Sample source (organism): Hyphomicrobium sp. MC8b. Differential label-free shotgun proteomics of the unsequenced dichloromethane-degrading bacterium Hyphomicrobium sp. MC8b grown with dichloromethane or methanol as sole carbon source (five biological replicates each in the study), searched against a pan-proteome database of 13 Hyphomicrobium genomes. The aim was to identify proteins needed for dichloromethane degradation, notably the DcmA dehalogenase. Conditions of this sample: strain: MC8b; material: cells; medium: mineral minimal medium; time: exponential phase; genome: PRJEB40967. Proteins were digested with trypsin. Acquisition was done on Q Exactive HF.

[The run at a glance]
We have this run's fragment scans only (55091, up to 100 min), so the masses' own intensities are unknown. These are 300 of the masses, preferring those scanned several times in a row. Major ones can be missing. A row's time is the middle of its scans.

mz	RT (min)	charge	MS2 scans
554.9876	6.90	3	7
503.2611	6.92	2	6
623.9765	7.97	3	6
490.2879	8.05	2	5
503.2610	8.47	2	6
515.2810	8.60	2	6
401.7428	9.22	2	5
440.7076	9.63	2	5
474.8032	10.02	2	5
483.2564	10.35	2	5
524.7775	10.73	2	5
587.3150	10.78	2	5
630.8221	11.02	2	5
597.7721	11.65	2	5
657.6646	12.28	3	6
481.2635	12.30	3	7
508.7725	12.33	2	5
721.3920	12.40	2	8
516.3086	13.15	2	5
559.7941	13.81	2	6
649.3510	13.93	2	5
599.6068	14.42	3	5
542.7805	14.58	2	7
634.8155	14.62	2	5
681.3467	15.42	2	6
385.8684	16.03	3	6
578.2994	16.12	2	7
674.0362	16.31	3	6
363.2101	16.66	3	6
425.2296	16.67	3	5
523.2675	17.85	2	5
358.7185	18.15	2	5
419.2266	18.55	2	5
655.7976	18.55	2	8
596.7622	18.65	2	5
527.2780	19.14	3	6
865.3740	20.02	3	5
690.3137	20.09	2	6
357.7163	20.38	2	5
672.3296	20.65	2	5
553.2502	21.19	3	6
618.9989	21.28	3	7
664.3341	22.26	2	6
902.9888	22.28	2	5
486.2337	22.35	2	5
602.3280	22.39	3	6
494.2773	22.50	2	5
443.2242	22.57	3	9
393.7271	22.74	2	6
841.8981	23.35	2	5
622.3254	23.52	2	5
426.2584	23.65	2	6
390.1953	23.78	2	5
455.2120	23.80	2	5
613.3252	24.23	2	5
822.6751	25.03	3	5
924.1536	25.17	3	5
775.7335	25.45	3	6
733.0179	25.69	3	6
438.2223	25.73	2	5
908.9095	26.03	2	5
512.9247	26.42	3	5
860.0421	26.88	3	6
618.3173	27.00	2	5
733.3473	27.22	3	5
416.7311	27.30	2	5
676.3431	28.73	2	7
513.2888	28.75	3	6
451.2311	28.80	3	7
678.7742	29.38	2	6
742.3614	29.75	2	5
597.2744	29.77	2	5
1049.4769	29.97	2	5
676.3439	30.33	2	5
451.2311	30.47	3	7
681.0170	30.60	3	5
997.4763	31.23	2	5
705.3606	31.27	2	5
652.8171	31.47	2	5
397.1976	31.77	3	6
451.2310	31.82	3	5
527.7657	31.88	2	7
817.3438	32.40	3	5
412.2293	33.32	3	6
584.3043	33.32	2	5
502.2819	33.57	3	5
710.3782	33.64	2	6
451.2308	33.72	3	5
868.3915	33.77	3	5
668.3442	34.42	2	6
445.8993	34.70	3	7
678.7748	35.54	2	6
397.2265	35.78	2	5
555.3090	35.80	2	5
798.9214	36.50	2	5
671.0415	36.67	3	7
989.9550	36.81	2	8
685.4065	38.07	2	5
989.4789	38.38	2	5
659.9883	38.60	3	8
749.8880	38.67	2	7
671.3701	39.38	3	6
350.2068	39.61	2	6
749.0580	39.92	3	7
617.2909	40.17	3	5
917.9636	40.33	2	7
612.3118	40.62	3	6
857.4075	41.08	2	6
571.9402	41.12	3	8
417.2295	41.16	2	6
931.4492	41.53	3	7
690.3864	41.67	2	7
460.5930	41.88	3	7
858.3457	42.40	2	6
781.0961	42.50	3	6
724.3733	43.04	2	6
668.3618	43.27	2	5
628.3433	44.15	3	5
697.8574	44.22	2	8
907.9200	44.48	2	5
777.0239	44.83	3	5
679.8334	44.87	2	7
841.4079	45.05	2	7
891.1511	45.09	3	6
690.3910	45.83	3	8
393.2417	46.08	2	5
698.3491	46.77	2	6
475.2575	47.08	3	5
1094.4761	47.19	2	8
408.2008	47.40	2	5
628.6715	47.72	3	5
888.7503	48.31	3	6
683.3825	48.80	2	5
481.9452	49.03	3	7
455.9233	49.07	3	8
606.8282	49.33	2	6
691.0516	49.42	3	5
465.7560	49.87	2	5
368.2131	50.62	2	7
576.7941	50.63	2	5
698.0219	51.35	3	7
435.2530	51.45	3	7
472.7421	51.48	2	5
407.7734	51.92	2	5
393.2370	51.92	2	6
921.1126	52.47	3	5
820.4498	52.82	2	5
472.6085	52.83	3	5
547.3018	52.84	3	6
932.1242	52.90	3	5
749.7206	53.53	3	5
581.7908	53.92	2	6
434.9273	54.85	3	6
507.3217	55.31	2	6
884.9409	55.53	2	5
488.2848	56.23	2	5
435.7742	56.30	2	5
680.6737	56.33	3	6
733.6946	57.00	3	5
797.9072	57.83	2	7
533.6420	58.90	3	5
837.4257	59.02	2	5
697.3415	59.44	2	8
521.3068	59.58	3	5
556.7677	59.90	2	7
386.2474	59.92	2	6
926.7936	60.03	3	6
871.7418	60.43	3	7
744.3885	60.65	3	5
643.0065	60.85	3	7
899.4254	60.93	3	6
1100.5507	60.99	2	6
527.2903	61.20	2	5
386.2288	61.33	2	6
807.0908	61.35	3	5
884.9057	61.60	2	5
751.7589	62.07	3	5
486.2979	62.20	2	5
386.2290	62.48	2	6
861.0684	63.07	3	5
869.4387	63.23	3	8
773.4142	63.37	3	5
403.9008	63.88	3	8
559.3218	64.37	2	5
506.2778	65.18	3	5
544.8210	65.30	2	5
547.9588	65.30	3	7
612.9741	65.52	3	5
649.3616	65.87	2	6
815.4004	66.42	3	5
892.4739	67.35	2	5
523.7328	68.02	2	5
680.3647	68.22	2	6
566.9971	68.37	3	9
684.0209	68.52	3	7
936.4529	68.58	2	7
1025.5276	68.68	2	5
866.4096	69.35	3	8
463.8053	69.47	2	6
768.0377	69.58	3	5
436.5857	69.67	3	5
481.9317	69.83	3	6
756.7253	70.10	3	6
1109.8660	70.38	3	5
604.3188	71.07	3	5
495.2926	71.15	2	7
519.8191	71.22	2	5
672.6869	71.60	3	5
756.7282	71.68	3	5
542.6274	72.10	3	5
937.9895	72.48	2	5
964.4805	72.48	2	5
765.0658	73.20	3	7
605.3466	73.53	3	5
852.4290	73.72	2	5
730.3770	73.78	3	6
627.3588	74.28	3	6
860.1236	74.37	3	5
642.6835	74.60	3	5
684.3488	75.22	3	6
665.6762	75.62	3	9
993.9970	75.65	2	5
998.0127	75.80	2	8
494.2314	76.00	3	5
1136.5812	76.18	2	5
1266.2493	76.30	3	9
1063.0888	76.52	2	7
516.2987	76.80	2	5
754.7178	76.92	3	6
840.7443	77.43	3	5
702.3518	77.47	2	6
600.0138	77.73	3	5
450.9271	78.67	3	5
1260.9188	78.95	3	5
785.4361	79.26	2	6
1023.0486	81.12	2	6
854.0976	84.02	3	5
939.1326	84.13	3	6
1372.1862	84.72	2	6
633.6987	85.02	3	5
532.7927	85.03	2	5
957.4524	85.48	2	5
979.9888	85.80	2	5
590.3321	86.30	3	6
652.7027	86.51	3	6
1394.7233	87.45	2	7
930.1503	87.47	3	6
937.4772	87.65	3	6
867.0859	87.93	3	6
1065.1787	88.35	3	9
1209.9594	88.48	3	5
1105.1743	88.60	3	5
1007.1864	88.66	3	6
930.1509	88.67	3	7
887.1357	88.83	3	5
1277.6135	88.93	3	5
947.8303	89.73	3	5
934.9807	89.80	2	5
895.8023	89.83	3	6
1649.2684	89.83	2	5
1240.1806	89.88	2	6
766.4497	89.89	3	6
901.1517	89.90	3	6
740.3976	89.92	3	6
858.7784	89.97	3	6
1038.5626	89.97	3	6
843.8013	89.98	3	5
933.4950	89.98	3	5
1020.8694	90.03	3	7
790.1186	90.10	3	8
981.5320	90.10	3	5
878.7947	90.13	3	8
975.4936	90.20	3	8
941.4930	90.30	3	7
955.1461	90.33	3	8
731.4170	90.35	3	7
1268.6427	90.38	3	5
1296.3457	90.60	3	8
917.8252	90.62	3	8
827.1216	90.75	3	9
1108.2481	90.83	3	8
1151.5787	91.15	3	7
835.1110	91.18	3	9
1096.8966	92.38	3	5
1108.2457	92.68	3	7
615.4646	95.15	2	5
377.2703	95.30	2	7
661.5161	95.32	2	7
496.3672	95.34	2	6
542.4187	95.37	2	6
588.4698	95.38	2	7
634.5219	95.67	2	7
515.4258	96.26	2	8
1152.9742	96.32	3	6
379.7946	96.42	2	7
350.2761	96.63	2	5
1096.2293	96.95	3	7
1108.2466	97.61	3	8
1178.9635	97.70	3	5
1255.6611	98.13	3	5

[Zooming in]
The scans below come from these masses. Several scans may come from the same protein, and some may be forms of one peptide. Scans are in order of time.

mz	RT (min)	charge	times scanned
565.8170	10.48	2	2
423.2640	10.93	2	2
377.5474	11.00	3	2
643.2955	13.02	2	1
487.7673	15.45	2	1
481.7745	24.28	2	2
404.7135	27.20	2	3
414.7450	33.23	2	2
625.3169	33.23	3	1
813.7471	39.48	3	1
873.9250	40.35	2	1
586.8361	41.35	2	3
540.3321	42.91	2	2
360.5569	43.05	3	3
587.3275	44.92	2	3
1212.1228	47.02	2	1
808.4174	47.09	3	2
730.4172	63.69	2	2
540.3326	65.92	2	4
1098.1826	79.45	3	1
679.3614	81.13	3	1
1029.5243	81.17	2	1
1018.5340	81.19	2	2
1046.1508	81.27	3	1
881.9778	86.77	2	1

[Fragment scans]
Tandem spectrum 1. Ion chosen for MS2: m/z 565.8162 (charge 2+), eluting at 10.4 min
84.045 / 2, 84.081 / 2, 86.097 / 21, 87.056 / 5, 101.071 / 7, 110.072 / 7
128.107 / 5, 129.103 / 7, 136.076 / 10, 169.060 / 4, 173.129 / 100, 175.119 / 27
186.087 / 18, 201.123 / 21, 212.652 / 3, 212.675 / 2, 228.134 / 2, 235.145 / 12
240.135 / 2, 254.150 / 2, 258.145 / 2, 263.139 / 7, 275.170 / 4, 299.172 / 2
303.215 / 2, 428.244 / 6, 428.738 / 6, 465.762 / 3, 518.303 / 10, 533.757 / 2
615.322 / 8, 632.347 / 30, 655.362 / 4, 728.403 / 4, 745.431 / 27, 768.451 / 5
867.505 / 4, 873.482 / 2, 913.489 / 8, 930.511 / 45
Sequence: SIGQINSQKR (near certain)
Peak labels:
175.119  y1
303.215  y2
518.303  y4
632.347  y5
745.431  y6
873.482  y7
930.511  y8
465.762  y8(2+)
201.123  b2
258.145  b3
615.322  y5-NH3
728.403  y6-NH3
428.244  y7-H2O(2+)
428.738  y7-NH3(2+)
913.489  y8-NH3
240.135  b3-H2O
173.129  a2
186.087  int. GQ
228.134  int. IN
299.172  int. IGQ
84.045  imm Q-NH3
84.081  imm K-NH3
86.097  imm L/I
87.056  imm N
101.071  imm Q

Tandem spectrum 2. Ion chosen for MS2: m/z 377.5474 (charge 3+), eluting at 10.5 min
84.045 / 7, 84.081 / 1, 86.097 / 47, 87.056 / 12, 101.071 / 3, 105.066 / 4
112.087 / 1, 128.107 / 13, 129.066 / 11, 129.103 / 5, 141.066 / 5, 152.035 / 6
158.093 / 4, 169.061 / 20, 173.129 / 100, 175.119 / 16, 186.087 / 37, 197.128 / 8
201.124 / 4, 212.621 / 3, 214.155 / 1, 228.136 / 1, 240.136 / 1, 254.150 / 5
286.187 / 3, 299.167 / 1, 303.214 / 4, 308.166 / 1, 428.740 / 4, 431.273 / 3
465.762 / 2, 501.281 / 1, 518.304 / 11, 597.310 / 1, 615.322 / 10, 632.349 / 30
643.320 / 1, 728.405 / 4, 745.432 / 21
The same neutral mass as scan 1, in a different charge state and at about the same time. The peaks in common include that scan's b2, y1, y2, y4, y5, y6 and y8(2+).
Sequence: SIGQINSQKR (near certain)
Peak labels:
175.119  y1
303.214  y2
431.273  y3
518.304  y4
632.349  y5
745.432  y6
465.762  y8(2+)
201.124  b2
158.093  y1-NH3
286.187  y2-NH3
501.281  y4-NH3
615.322  y5-NH3
308.166  y5-NH3(2+)
728.405  y6-NH3
428.740  y7-NH3(2+)
240.136  b3-H2O
173.129  a2
186.087  int. GQ
228.136  int. IN
84.045  imm Q-NH3
84.081  imm K-NH3
86.097  imm L/I
87.056  imm N
101.071  imm Q
112.087  imm R-NH3

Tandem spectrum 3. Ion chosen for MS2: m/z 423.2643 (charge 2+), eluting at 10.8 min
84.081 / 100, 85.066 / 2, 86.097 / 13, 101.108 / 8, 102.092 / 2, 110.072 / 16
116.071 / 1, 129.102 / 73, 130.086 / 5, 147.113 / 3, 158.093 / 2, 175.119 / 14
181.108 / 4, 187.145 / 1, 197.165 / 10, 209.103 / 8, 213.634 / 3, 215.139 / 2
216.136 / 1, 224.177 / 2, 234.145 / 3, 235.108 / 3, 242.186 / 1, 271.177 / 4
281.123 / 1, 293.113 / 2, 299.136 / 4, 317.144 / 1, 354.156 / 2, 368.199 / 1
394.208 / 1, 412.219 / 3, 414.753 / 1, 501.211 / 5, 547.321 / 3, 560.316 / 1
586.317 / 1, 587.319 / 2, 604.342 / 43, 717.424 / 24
Sequence: KIGGTTLR (very likely)
Peak labels:
175.119  y1
547.321  y5
604.342  y6
717.424  y7
242.186  b2
158.093  y1-NH3
271.177  y2-NH3
587.319  y6-NH3
224.177  b2-H2O
101.108  a1
414.753  p-NH3(2+)
317.144  int. GGTT
84.081  imm K-NH3
86.097  imm L/I

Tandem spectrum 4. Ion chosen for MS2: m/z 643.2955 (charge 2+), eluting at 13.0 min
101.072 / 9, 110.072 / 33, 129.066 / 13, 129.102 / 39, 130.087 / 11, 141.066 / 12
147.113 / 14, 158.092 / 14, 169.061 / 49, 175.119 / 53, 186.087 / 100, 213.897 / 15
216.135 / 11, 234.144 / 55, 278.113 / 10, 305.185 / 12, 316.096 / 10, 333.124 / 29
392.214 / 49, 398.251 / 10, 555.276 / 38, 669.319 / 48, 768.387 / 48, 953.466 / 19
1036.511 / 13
Sequence: GQM(+15.99)GQVNYSASK (near certain)
Peak labels:
147.113  y1
234.144  y2
305.185  y3
392.214  y4
555.276  y5
669.319  y6
768.387  y7
953.466  y9
186.087  b2
333.124  b3
129.102  y1-H2O
130.087  y1-NH3
216.135  y2-H2O
1036.511  y10-CH4SO
169.061  b2-NH3
316.096  b3-NH3
158.092  a2
278.113  int. NY
101.072  imm Q

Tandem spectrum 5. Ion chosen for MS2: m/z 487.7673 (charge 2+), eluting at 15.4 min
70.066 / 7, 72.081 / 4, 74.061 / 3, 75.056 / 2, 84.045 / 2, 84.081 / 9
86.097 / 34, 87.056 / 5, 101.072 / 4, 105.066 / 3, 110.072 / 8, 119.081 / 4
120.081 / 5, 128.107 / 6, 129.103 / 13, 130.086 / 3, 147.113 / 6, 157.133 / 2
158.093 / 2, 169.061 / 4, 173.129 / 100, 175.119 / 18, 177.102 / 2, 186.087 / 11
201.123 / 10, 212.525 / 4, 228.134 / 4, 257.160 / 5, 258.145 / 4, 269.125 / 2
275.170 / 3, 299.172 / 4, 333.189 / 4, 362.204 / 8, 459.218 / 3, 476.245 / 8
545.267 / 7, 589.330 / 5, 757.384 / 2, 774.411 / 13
Compared with scan 1, the neutral mass is about 156.10 Da lighter. Shared peaks include that scan's b2 and b3. Shifted by that mass: scan 1's y2 to 147.113 (y1 here), y4 to 362.204 (y3 here), y5 to 476.245 (y4 here), y6 to 589.330 (y5 here), y8 to 774.411 (y7 here).
Sequence: SIGQINSQK (near certain)
Peak labels:
147.113  y1
275.170  y2
362.204  y3
476.245  y4
589.330  y5
774.411  y7
201.123  b2
258.145  b3
129.103  y1-H2O
130.086  y1-NH3
257.160  y2-H2O
459.218  y4-NH3
757.384  y7-NH3
173.129  a2
158.093  int. GQ-CO
186.087  int. GQ
228.134  int. IN
299.172  int. IGQ
84.045  imm Q-NH3
84.081  imm K-NH3
86.097  imm L/I
87.056  imm N
101.072  imm Q

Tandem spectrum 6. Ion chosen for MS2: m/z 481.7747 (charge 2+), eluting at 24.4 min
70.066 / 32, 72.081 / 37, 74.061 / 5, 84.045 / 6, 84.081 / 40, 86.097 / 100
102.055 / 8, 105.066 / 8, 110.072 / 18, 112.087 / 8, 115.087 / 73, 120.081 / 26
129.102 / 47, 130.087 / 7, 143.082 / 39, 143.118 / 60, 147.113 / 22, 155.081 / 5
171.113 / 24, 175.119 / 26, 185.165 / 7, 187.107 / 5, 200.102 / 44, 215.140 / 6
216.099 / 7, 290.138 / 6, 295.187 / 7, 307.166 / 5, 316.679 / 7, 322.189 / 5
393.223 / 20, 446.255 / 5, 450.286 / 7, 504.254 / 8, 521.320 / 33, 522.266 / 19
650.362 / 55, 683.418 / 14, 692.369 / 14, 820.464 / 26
Sequence: AAGIEAFRK (very likely)
Peak labels:
147.113  y1
450.286  y3
521.320  y4
650.362  y5
820.464  y7
446.255  y8(2+)
143.082  b2
200.102  b3
129.102  y1-H2O
130.087  y1-NH3
316.679  y5-H2O(2+)
115.087  a2
143.118  int. GI-CO
171.113  int. GI
504.254  int. EAFR
84.045  imm E-H2O
84.081  imm K-NH3
86.097  imm L/I
102.055  imm E
112.087  imm R-NH3
120.081  imm F

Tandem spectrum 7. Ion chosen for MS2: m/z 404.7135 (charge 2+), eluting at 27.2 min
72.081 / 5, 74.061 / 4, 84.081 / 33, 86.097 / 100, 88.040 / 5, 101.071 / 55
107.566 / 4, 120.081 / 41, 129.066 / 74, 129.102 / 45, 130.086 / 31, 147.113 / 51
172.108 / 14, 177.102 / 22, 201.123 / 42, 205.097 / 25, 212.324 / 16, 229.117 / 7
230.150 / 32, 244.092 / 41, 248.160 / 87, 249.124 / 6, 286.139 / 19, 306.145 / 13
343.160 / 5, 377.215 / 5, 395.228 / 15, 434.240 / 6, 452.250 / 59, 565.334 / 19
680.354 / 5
Sequence: AGDIGFTK (near certain)
Peak labels:
147.113  y1
248.160  y2
395.228  y3
452.250  y4
565.334  y5
680.354  y6
129.066  b2
244.092  b3
129.102  y1-H2O
130.086  y1-NH3
230.150  y2-H2O
377.215  y3-H2O
434.240  y4-H2O
101.071  a2
177.102  int. GF-CO
201.123  int. DI-CO
205.097  int. GF
229.117  int. DI
249.124  int. FT
286.139  int. GDI
306.145  int. GFT
343.160  int. GDIG
74.061  imm T
84.081  imm K-NH3
86.097  imm L/I
88.040  imm D
120.081  imm F

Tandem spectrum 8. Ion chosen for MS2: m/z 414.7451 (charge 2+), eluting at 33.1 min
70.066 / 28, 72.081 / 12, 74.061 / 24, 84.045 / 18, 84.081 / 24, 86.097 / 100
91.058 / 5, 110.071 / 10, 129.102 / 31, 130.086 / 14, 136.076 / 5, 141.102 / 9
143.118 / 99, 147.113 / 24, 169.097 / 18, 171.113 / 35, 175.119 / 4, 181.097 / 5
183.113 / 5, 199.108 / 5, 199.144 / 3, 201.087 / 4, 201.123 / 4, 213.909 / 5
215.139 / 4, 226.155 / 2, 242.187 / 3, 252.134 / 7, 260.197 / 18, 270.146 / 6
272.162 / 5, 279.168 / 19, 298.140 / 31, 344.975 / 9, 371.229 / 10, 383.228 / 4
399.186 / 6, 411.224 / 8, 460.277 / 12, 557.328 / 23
Sequence: GLTPAELK (near certain)
Peak labels:
147.113  y1
260.197  y2
460.277  y4
557.328  y5
279.168  y5(2+)
171.113  b2
272.162  b3
129.102  y1-H2O
130.086  y1-NH3
242.187  y2-H2O
371.229  y3-H2O
143.118  a2
141.102  int. PA-CO
169.097  int. PA
181.097  int. TP-H2O
199.108  int. TP
201.087  int. AE
215.139  int. LT
252.134  int. TPA-H2O
270.146  int. TPA
298.140  int. PAE
383.228  int. LTPA
399.186  int. TPAE
411.224  int. PAEL
70.066  imm P
74.061  imm T
84.045  imm E-H2O
84.081  imm K-NH3
86.097  imm L/I

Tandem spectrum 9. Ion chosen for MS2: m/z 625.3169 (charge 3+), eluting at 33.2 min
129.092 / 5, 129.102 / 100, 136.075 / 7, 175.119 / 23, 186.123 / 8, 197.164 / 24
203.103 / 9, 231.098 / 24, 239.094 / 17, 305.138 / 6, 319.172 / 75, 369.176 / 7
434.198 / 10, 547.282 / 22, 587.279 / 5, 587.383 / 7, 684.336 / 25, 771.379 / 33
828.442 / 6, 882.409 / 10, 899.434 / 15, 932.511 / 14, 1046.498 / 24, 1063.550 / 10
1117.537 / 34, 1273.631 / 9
Sequence: KITEEGVAFQSHIDGSR (toss-up) / KITEEGVAFQSHLDGSR (toss-up)
The I/L forms fit the peaks equally well.
Peak labels, taking the likeliest candidate:
175.119  y1
319.172  y3
434.198  y4
547.282  y5
684.336  y6
771.379  y7
899.434  y8
1046.498  y9
1117.537  y10
1273.631  y12
828.442  b8
882.409  y8-NH3
203.103  int. TE-CO
231.098  int. TE

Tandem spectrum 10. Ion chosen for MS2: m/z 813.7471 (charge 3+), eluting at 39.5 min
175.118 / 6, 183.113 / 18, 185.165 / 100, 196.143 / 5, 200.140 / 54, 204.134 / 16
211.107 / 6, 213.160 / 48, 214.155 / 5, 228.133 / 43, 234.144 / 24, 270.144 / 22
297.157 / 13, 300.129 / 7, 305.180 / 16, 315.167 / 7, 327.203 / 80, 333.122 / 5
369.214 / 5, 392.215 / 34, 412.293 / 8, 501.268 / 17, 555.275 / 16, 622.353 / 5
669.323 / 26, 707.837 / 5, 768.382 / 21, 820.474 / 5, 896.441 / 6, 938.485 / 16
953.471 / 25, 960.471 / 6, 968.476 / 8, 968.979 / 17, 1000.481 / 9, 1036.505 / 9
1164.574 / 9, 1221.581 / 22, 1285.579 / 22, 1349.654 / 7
Compared with scan 4, this peptide measures about 1153.64 Da heavier. Shared peaks include that scan's y2, y3, y4, y5, y6, y7 and y9.
Sequence: VINISSINGQKGQM(+15.99)GQVNYSASK (near certain)
Peak labels:
234.144  y2
305.180  y3
392.215  y4
555.275  y5
669.323  y6
768.382  y7
896.441  y8
953.471  y9
1285.579  y12
1000.481  y19(2+)
213.160  b2
327.203  b3
1036.505  y10-CH4SO
1221.581  y12-CH4SO
968.476  y19-CH4SO(2+)
185.165  a2
200.140  int. IN-CO
228.133  int. IN
297.157  int. NIS-H2O
300.129  int. NGQ
315.167  int. NIS
333.122  int. GQM(+15.99)
968.979  y19-CH4SO(2+) 13C

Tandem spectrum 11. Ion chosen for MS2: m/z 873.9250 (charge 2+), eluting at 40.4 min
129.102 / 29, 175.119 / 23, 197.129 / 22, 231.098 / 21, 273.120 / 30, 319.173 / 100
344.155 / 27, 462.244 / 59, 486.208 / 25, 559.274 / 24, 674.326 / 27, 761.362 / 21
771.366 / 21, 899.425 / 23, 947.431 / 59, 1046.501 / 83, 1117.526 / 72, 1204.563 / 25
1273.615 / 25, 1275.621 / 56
Sequence: ITEEGVAFQSHIDGSR at M+1 (toss-up) / ITEEGVAFQSHLDGSR at M+1 (toss-up)
The I/L forms fit the peaks equally well.
Peak labels, taking the likeliest candidate:
175.119  y1
319.173  y3
771.366  y7
899.425  y8
1046.501  y9
1117.526  y10
559.274  y10(2+)
1273.615  y12
197.129  b2-H2O
231.098  int. TE

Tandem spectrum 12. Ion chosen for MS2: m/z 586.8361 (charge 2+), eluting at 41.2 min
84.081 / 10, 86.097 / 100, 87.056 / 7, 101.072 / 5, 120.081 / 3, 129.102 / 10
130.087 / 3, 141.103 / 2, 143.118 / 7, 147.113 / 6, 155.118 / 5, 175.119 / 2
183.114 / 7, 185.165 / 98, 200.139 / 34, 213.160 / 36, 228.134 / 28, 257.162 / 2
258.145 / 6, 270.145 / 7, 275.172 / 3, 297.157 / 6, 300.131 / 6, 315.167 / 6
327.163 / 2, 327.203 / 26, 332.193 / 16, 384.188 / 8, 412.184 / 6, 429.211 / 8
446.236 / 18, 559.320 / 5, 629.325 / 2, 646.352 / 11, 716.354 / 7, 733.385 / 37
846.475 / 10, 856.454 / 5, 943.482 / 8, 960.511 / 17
Sequence: VINISSINGQK (near certain)
Peak labels:
147.113  y1
275.172  y2
332.193  y3
446.236  y4
559.320  y5
646.352  y6
733.385  y7
846.475  y8
960.511  y9
213.160  b2
327.203  b3
129.102  y1-H2O
130.087  y1-NH3
257.162  y2-H2O
258.145  y2-NH3
315.167  y3-NH3
429.211  y4-NH3
629.325  y6-NH3
716.354  y7-NH3
943.482  y9-NH3
185.165  a2
200.139  int. IN-CO
228.134  int. IN
300.131  int. NGQ
84.081  imm K-NH3
86.097  imm L/I
87.056  imm N
101.072  imm Q

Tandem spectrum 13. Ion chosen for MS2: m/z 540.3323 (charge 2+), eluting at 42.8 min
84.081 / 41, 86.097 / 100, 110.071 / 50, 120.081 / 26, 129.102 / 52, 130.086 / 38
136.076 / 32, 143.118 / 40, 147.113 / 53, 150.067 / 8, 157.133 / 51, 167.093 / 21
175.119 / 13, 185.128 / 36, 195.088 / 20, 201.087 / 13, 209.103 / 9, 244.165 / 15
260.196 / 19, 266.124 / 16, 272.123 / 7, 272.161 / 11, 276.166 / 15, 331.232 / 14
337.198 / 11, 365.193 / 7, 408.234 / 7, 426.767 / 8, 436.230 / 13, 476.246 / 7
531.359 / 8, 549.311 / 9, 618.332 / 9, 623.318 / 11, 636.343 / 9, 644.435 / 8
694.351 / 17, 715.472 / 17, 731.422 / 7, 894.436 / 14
Sequence: GIGHAISIALK (near certain)
Peak labels:
147.113  y1
260.196  y2
331.232  y3
531.359  y5
644.435  y6
715.472  y7
426.767  y8(2+)
365.193  b4
436.230  b5
549.311  b6
636.343  b7
129.102  y1-H2O
130.086  y1-NH3
618.332  b7-H2O
731.422  b8-H2O
143.118  a2
337.198  a4
408.234  a5
157.133  int. AI-CO
167.093  int. GH-CO
185.128  int. AI
195.088  int. GH
209.103  int. HA
266.124  int. GHA
272.161  int. AIS
84.081  imm K-NH3
86.097  imm L/I
110.071  imm H

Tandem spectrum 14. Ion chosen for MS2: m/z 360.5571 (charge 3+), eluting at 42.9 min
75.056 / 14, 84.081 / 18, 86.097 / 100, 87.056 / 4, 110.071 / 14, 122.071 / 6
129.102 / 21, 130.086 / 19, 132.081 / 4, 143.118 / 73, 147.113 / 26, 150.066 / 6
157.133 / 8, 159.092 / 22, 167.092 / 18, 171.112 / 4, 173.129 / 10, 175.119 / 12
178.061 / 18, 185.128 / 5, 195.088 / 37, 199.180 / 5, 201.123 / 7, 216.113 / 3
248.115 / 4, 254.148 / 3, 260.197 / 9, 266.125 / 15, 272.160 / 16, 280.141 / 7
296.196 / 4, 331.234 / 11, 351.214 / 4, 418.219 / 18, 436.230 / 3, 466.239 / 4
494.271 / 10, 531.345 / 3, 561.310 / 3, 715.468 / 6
The same neutral mass as scan 13, at another charge and at about the same time. Recurring here: that scan's b5, y1, y2, y3, y5 and y7.
Sequence: GIGHAISIALK (near certain)
Peak labels:
147.113  y1
260.197  y2
331.234  y3
531.345  y5
715.468  y7
171.112  b2
436.230  b5
129.102  y1-H2O
130.086  y1-NH3
418.219  b5-H2O
143.118  a2
157.133  int. AI-CO
167.092  int. GH-CO
173.129  int. IS-CO
185.128  int. AI
195.088  int. GH
201.123  int. IS
254.148  int. AIS-H2O
266.125  int. GHA
272.160  int. AIS
84.081  imm K-NH3
86.097  imm L/I
110.071  imm H

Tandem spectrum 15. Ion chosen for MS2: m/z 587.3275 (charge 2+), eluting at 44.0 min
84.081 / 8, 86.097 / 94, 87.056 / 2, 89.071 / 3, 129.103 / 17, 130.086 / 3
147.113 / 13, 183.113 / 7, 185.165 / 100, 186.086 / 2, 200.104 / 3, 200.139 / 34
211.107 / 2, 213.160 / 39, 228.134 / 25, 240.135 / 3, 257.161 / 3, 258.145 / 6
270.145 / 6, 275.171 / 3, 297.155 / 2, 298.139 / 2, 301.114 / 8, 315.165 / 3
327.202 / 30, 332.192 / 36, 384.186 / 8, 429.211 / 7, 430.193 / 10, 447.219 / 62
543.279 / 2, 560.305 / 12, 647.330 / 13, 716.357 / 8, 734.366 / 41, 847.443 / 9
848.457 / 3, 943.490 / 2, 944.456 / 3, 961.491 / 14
Against scan 12, the neutral mass is about 0.98 Da heavier. The peaks in common include that scan's b2, b3, y1, y2 and y3. Shifted by that mass: scan 12's y4 to 447.219, y5 to 560.305, y6 to 647.330, y7 to 734.366, y8 to 847.443.
Sequence: VINISSIN(+0.98)GQK (near certain)
Peak labels:
147.113  y1
275.171  y2
332.192  y3
447.219  y4
560.305  y5
647.330  y6
734.366  y7
847.443  y8
961.491  y9
213.160  b2
327.202  b3
129.103  y1-H2O
130.086  y1-NH3
257.161  y2-H2O
258.145  y2-NH3
315.165  y3-NH3
429.211  y4-H2O
430.193  y4-NH3
543.279  y5-NH3
716.357  y7-H2O
943.490  y9-H2O
185.165  a2
186.086  int. GQ
200.139  int. IN-CO
228.134  int. IN
301.114  int. N(+0.98)GQ
84.081  imm K-NH3
86.097  imm L/I
87.056  imm N

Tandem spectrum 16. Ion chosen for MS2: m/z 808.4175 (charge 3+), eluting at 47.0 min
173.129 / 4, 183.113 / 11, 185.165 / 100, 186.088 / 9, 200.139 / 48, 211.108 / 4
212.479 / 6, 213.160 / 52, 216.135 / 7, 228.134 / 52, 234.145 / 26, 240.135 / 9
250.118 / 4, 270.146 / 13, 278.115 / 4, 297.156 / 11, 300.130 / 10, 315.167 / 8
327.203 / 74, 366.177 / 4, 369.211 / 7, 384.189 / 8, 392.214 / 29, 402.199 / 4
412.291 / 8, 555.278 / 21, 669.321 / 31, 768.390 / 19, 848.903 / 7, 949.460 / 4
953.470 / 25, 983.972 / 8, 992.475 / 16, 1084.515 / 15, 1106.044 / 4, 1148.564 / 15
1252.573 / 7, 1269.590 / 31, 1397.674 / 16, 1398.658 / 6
Against scan 10, this peptide measures about 15.99 Da lighter. Recurring here: scan 10's b2, b3, y2, y4, y5, y6, y7 and y9. Moved by the same mass, divided by the ion's charge: scan 10's y12 to 1269.590, y19(2+) to 992.475.
Sequence: VINISSINGQKGQMGQVNYSASK (near certain)
Peak labels:
234.145  y2
392.214  y4
555.278  y5
669.321  y6
768.390  y7
953.470  y9
1084.515  y10
1269.590  y12
1397.674  y13
848.903  y16(2+)
992.475  y19(2+)
1106.044  y21(2+)
213.160  b2
327.203  b3
216.135  y2-H2O
1252.573  y12-NH3
983.972  y19-NH3(2+)
185.165  a2
186.088  int. GQ
200.139  int. IN-CO
228.134  int. IN
250.118  int. NY-CO
278.115  int. NY
297.156  int. NIS-H2O
300.130  int. NGQ
315.167  int. NIS
402.199  int. NISS

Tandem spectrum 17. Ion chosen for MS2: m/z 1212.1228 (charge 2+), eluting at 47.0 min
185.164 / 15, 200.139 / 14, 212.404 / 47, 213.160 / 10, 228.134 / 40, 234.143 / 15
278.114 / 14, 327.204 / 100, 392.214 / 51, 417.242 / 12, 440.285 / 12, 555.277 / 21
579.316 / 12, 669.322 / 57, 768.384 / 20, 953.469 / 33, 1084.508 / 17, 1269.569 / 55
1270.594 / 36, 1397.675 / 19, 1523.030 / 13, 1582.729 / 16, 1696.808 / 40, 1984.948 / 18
The same neutral mass as scan 16, at another charge and at about the same time. Recurring here: that scan's y4, y5, y6, y7, y9, y10, y12 and y13.
Sequence: VINISSINGQKGQMGQVNYSASK (near certain)
Peak labels:
234.143  y2
392.214  y4
555.277  y5
669.322  y6
768.384  y7
953.469  y9
1084.508  y10
1269.569  y12
1397.675  y13
1696.808  y16
213.160  b2
327.204  b3
440.285  b4
185.164  a2
200.139  int. IN-CO
228.134  int. IN
278.114  int. NY

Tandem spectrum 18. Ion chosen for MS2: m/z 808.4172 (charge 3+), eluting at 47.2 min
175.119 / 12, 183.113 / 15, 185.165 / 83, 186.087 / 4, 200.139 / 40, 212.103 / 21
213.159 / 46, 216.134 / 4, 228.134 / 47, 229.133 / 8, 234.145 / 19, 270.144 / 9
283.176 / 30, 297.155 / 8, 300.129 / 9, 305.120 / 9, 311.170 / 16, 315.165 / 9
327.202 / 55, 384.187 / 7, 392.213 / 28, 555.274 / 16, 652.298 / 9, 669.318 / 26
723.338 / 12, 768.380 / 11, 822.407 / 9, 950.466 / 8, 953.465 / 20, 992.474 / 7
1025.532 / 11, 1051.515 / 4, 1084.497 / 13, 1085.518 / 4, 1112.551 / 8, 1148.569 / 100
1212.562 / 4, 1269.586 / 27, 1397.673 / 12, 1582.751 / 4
The same precursor as scan 16 and at about the same time. Shared peaks include that scan's y5, y6, y7, y9, y10, y12, y13 and y19(2+).
Sequence: VINISSINGQKGQMGQVNYSASK (near certain)
Peak labels:
234.145  y2
392.213  y4
555.274  y5
669.318  y6
768.380  y7
953.465  y9
1084.497  y10
1212.562  y11
1269.586  y12
1397.673  y13
1582.751  y15
992.474  y19(2+)
213.159  b2
327.202  b3
216.134  y2-H2O
652.298  y6-NH3
1051.515  b20-NH3(2+)
185.165  a2
186.087  int. GQ
200.139  int. IN-CO
228.134  int. IN
297.155  int. NIS-H2O
300.129  int. NGQ
315.165  int. NIS

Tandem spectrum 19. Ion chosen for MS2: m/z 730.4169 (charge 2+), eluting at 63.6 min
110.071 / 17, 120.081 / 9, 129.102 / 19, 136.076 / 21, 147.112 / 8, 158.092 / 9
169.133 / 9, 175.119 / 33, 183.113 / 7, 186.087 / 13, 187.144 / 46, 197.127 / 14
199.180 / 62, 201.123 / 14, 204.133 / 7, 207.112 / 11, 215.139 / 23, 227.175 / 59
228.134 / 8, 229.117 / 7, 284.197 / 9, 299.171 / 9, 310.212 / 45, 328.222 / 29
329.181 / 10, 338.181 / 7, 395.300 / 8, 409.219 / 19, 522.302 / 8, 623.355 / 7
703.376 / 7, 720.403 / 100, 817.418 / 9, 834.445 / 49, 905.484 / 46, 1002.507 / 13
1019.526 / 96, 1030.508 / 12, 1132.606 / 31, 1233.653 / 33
Sequence: not identified

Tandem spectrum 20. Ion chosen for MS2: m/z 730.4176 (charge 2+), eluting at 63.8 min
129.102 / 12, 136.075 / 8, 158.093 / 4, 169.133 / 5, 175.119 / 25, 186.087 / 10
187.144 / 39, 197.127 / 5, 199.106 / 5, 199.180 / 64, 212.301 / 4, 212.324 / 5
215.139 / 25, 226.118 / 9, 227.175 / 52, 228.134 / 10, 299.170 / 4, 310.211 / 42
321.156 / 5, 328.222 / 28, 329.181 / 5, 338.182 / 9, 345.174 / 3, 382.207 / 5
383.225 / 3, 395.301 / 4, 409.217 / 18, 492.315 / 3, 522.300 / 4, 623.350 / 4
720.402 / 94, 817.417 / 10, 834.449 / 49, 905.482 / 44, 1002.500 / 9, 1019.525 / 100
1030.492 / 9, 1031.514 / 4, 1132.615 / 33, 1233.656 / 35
Sequence: unassigned

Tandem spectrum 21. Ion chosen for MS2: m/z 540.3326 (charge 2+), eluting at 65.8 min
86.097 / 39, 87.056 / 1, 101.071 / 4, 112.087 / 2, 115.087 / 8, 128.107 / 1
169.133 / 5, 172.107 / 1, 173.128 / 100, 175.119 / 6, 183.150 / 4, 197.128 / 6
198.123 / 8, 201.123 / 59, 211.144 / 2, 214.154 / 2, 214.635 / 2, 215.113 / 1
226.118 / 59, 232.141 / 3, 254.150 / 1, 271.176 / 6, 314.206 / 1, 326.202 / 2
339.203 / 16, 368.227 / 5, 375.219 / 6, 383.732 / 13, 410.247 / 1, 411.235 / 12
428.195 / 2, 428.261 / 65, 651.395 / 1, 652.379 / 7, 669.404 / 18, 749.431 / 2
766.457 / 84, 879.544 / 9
Sequence: SILPQIPVGR (near certain)
Peak labels:
175.119  y1
232.141  y2
428.261  y4
271.176  y5(2+)
669.404  y6
766.457  y7
383.732  y7(2+)
879.544  y8
201.123  b2
314.206  b3
215.113  y2-NH3
411.235  y4-NH3
652.379  y6-NH3
749.431  y7-NH3
375.219  y7-NH3(2+)
173.128  a2
169.133  int. PV-CO
183.150  int. LP-CO
197.128  int. PV
198.123  int. PQ-CO
211.144  int. LP
226.118  int. PQ
254.150  int. PVG
339.203  int. LPQ
86.097  imm L/I
101.071  imm Q
112.087  imm R-NH3

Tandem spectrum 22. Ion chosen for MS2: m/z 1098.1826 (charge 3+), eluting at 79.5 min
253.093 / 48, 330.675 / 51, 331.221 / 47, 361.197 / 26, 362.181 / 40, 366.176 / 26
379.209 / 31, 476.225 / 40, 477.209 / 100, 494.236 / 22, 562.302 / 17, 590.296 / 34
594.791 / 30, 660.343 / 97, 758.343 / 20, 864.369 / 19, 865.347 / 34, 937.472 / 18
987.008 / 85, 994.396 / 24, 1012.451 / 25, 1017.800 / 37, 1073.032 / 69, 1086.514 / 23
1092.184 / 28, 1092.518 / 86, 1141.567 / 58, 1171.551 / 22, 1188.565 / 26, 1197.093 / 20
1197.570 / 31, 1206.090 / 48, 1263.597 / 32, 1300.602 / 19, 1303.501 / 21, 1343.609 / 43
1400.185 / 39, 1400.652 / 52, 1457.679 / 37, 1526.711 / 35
Sequence: no peptide assigned

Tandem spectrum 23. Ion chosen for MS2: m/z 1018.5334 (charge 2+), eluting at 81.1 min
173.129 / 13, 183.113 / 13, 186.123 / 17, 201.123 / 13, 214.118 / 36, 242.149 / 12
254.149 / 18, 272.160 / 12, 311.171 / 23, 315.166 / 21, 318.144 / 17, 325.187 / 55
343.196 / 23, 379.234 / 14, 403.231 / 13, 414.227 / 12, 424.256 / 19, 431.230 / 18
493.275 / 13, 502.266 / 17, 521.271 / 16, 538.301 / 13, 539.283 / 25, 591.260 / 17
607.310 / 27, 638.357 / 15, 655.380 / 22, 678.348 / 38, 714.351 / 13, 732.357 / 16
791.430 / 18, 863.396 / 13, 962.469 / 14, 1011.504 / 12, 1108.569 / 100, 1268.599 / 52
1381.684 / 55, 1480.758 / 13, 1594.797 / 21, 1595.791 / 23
Sequence: AGITVNVIC(+57.02)PGYIATEMVK (near certain)
Peak labels:
607.310  y5
678.348  y6
791.430  y7
1108.569  y10
1268.599  y11
1381.684  y12
1480.758  y13
1594.797  y14
242.149  b3
343.196  b4
655.380  b7
325.187  b4-H2O
424.256  b5-H2O
538.301  b6-H2O
539.283  b6-NH3
173.129  int. TV-CO
183.113  int. TV-H2O
186.123  int. VN-CO
201.123  int. TV
214.118  int. VN
254.149  int. GIT-H2O
272.160  int. GIT
315.166  int. TVN
318.144  int. PGY
431.230  int. PGYI
502.266  int. PGYIA
1595.791  y14 13C

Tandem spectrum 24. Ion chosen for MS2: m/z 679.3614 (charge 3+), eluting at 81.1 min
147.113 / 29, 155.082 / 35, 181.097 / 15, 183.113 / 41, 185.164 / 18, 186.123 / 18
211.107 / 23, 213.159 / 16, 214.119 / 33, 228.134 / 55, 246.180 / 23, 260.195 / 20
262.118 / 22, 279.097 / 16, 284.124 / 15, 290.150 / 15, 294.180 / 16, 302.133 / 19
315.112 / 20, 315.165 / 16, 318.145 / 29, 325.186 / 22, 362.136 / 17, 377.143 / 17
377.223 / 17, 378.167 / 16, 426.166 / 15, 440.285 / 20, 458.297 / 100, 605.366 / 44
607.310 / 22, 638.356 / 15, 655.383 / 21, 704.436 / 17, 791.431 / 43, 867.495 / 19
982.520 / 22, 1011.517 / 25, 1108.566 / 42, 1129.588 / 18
The same neutral mass as scan 23, at another charge and at about the same time. The peaks in common include scan 23's b7, y5, y7 and y10.
Sequence: AGITVNVIC(+57.02)PGYIATEMVK (very likely)
Peak labels:
147.113  y1
246.180  y2
377.223  y3
607.310  y5
791.431  y7
1011.517  y9
1108.566  y10
655.383  b7
325.186  b4-H2O
638.356  b7-NH3
284.124  int. ATE-H2O
302.133  int. ATE
315.112  int. C(+57.02)PG
315.165  int. TVN
318.145  int. PGY
362.136  int. TEM

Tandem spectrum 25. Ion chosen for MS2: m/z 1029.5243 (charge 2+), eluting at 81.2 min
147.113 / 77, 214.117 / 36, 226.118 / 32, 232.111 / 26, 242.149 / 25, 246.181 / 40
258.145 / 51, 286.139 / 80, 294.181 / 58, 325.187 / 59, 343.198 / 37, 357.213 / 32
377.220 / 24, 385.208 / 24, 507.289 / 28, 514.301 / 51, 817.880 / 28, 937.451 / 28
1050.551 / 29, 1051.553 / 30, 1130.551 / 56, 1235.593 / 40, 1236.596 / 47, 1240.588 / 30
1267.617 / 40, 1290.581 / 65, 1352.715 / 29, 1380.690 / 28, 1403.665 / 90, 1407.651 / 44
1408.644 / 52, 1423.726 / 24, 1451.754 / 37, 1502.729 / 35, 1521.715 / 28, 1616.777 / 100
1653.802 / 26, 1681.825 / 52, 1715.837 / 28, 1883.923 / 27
Sequence: unidentified

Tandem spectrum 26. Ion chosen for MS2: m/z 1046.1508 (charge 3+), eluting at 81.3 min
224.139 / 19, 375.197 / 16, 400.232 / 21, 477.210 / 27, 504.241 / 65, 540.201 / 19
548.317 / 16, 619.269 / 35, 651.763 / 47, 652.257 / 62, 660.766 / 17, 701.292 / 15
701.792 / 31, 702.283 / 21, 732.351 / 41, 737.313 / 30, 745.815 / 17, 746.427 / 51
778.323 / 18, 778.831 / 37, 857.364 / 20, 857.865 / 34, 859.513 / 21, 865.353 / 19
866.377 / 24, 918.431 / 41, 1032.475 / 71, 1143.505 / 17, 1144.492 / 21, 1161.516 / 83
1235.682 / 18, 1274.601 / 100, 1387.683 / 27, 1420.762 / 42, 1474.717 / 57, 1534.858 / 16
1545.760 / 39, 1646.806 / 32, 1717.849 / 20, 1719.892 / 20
Sequence: unidentified

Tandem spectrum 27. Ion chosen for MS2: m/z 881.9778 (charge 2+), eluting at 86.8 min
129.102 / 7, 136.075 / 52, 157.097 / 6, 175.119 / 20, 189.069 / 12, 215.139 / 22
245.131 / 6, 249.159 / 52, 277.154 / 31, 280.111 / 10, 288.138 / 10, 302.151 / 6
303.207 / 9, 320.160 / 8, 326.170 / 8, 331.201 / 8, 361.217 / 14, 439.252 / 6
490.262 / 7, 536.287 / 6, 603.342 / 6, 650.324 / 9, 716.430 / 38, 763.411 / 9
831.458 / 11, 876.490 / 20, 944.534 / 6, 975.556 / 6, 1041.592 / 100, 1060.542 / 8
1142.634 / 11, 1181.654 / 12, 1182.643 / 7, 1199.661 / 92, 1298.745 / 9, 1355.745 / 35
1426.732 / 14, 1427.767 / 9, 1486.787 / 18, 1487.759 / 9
Sequence: YLMGVGTPLDLIESVR (near certain)
Peak labels:
175.119  y1
361.217  y3
490.262  y4
603.342  y5
716.430  y6
831.458  y7
944.534  y8
1041.592  y9
1142.634  y10
1199.661  y11
1298.745  y12
1355.745  y13
1486.787  y14
277.154  b2
1181.654  y11-H2O
1182.643  y11-NH3
249.159  a2
129.102  int. GV-CO
157.097  int. GV
189.069  int. MG
245.131  int. LM
288.138  int. MGV
302.151  int. LMG
326.170  int. PLD
439.252  int. PLDL
136.075  imm Y

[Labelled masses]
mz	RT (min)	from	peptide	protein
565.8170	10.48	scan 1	SIGQINSQKR	Starvation-inducible DNA-binding protein (A0A1I7NR74)
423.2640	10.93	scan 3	KIGGTTLR	Starvation-inducible DNA-binding protein (A0A1I7NR74)
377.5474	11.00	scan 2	SIGQINSQKR	Starvation-inducible DNA-binding protein (A0A1I7NR74)
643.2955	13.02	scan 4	GQM(+15.99)GQVNYSASK	3-oxoacyl-[acyl-carrier-protein] reductase /acetoacetyl-CoA reductase (A0A1I7NQ42)
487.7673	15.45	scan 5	SIGQINSQK	Starvation-inducible DNA-binding protein (A0A1I7NR74)
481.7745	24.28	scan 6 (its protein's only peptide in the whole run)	AAGIEAFRK	2-polyprenyl-6-methoxyphenol hydroxylase (A0A1I7NG33) (rests on one peptide)
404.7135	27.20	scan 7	AGDIGFTK	3-oxoacyl-[acyl-carrier-protein] reductase /acetoacetyl-CoA reductase (A0A1I7NQ42)
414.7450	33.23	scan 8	GLTPAELK	Alpha-2-macroglobulin (N0B203)
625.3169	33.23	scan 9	KITEEGVAFQSHIDGSR (I or L uncertain)	tgt
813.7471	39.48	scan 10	VINISSINGQKGQM(+15.99)GQVNYSASK	3-oxoacyl-[acyl-carrier-protein] reductase /acetoacetyl-CoA reductase (A0A1I7NQ42)
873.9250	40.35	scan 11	ITEEGVAFQSHIDGSR at M+1 (I or L uncertain)	tgt
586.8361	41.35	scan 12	VINISSINGQK	3-oxoacyl-[acyl-carrier-protein] reductase /acetoacetyl-CoA reductase (A0A1I7NQ42)
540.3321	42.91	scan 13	GIGHAISIALK	3-oxoacyl-[acyl-carrier-protein] reductase /acetoacetyl-CoA reductase (A0A1I7NQ42)
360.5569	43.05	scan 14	GIGHAISIALK	3-oxoacyl-[acyl-carrier-protein] reductase /acetoacetyl-CoA reductase (A0A1I7NQ42)
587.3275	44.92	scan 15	VINISSIN(+0.98)GQK	3-oxoacyl-[acyl-carrier-protein] reductase /acetoacetyl-CoA reductase (A0A1I7NQ42)
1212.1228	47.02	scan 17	VINISSINGQKGQMGQVNYSASK	3-oxoacyl-[acyl-carrier-protein] reductase /acetoacetyl-CoA reductase (A0A1I7NQ42)
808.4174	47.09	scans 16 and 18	VINISSINGQKGQMGQVNYSASK	3-oxoacyl-[acyl-carrier-protein] reductase /acetoacetyl-CoA reductase (A0A1I7NQ42)
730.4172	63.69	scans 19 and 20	unknown	-
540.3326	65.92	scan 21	SILPQIPVGR	3-oxoacyl-[acyl-carrier-protein] reductase /acetoacetyl-CoA reductase (A0A1I7NQ42)
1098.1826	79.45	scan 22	unknown	-
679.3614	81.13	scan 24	AGITVNVIC(+57.02)PGYIATEMVK	3-oxoacyl-[acyl-carrier-protein] reductase /acetoacetyl-CoA reductase (A0A1I7NQ42)
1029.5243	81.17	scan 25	unknown	-
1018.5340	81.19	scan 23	AGITVNVIC(+57.02)PGYIATEMVK	3-oxoacyl-[acyl-carrier-protein] reductase /acetoacetyl-CoA reductase (A0A1I7NQ42)
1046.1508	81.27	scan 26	unknown	-
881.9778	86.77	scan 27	YLMGVGTPLDLIESVR	tgt

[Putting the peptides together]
- Scans 1, 2, 3 and 5: 3 peptides of Starvation-inducible DNA-binding protein (SAMN04488557_3005, A0A1I7NR74, Hyphomicrobium facile). These scans cover residues 85-102 of its 175 residues.
- Scans 4, 7, 10, 12, 13, 14, 15, 16, 17, 18, 21, 23 and 24: 7 peptides of 3-oxoacyl-[acyl-carrier-protein] reductase /acetoacetyl-CoA reductase (SAMN04488557_2761, A0A1I7NQ42, Hyphomicrobium facile). These scans cover residues 13-23, 129-159, 168-186 and 196-205 of its 242 residues.
- Scans 9, 11 and 27: 3 peptides of Queuine tRNA-ribosyltransferase (tgt, A0A1I7N300, Hyphomicrobium facile). These scans cover residues 119-135 and 264-279 of its 396 residues.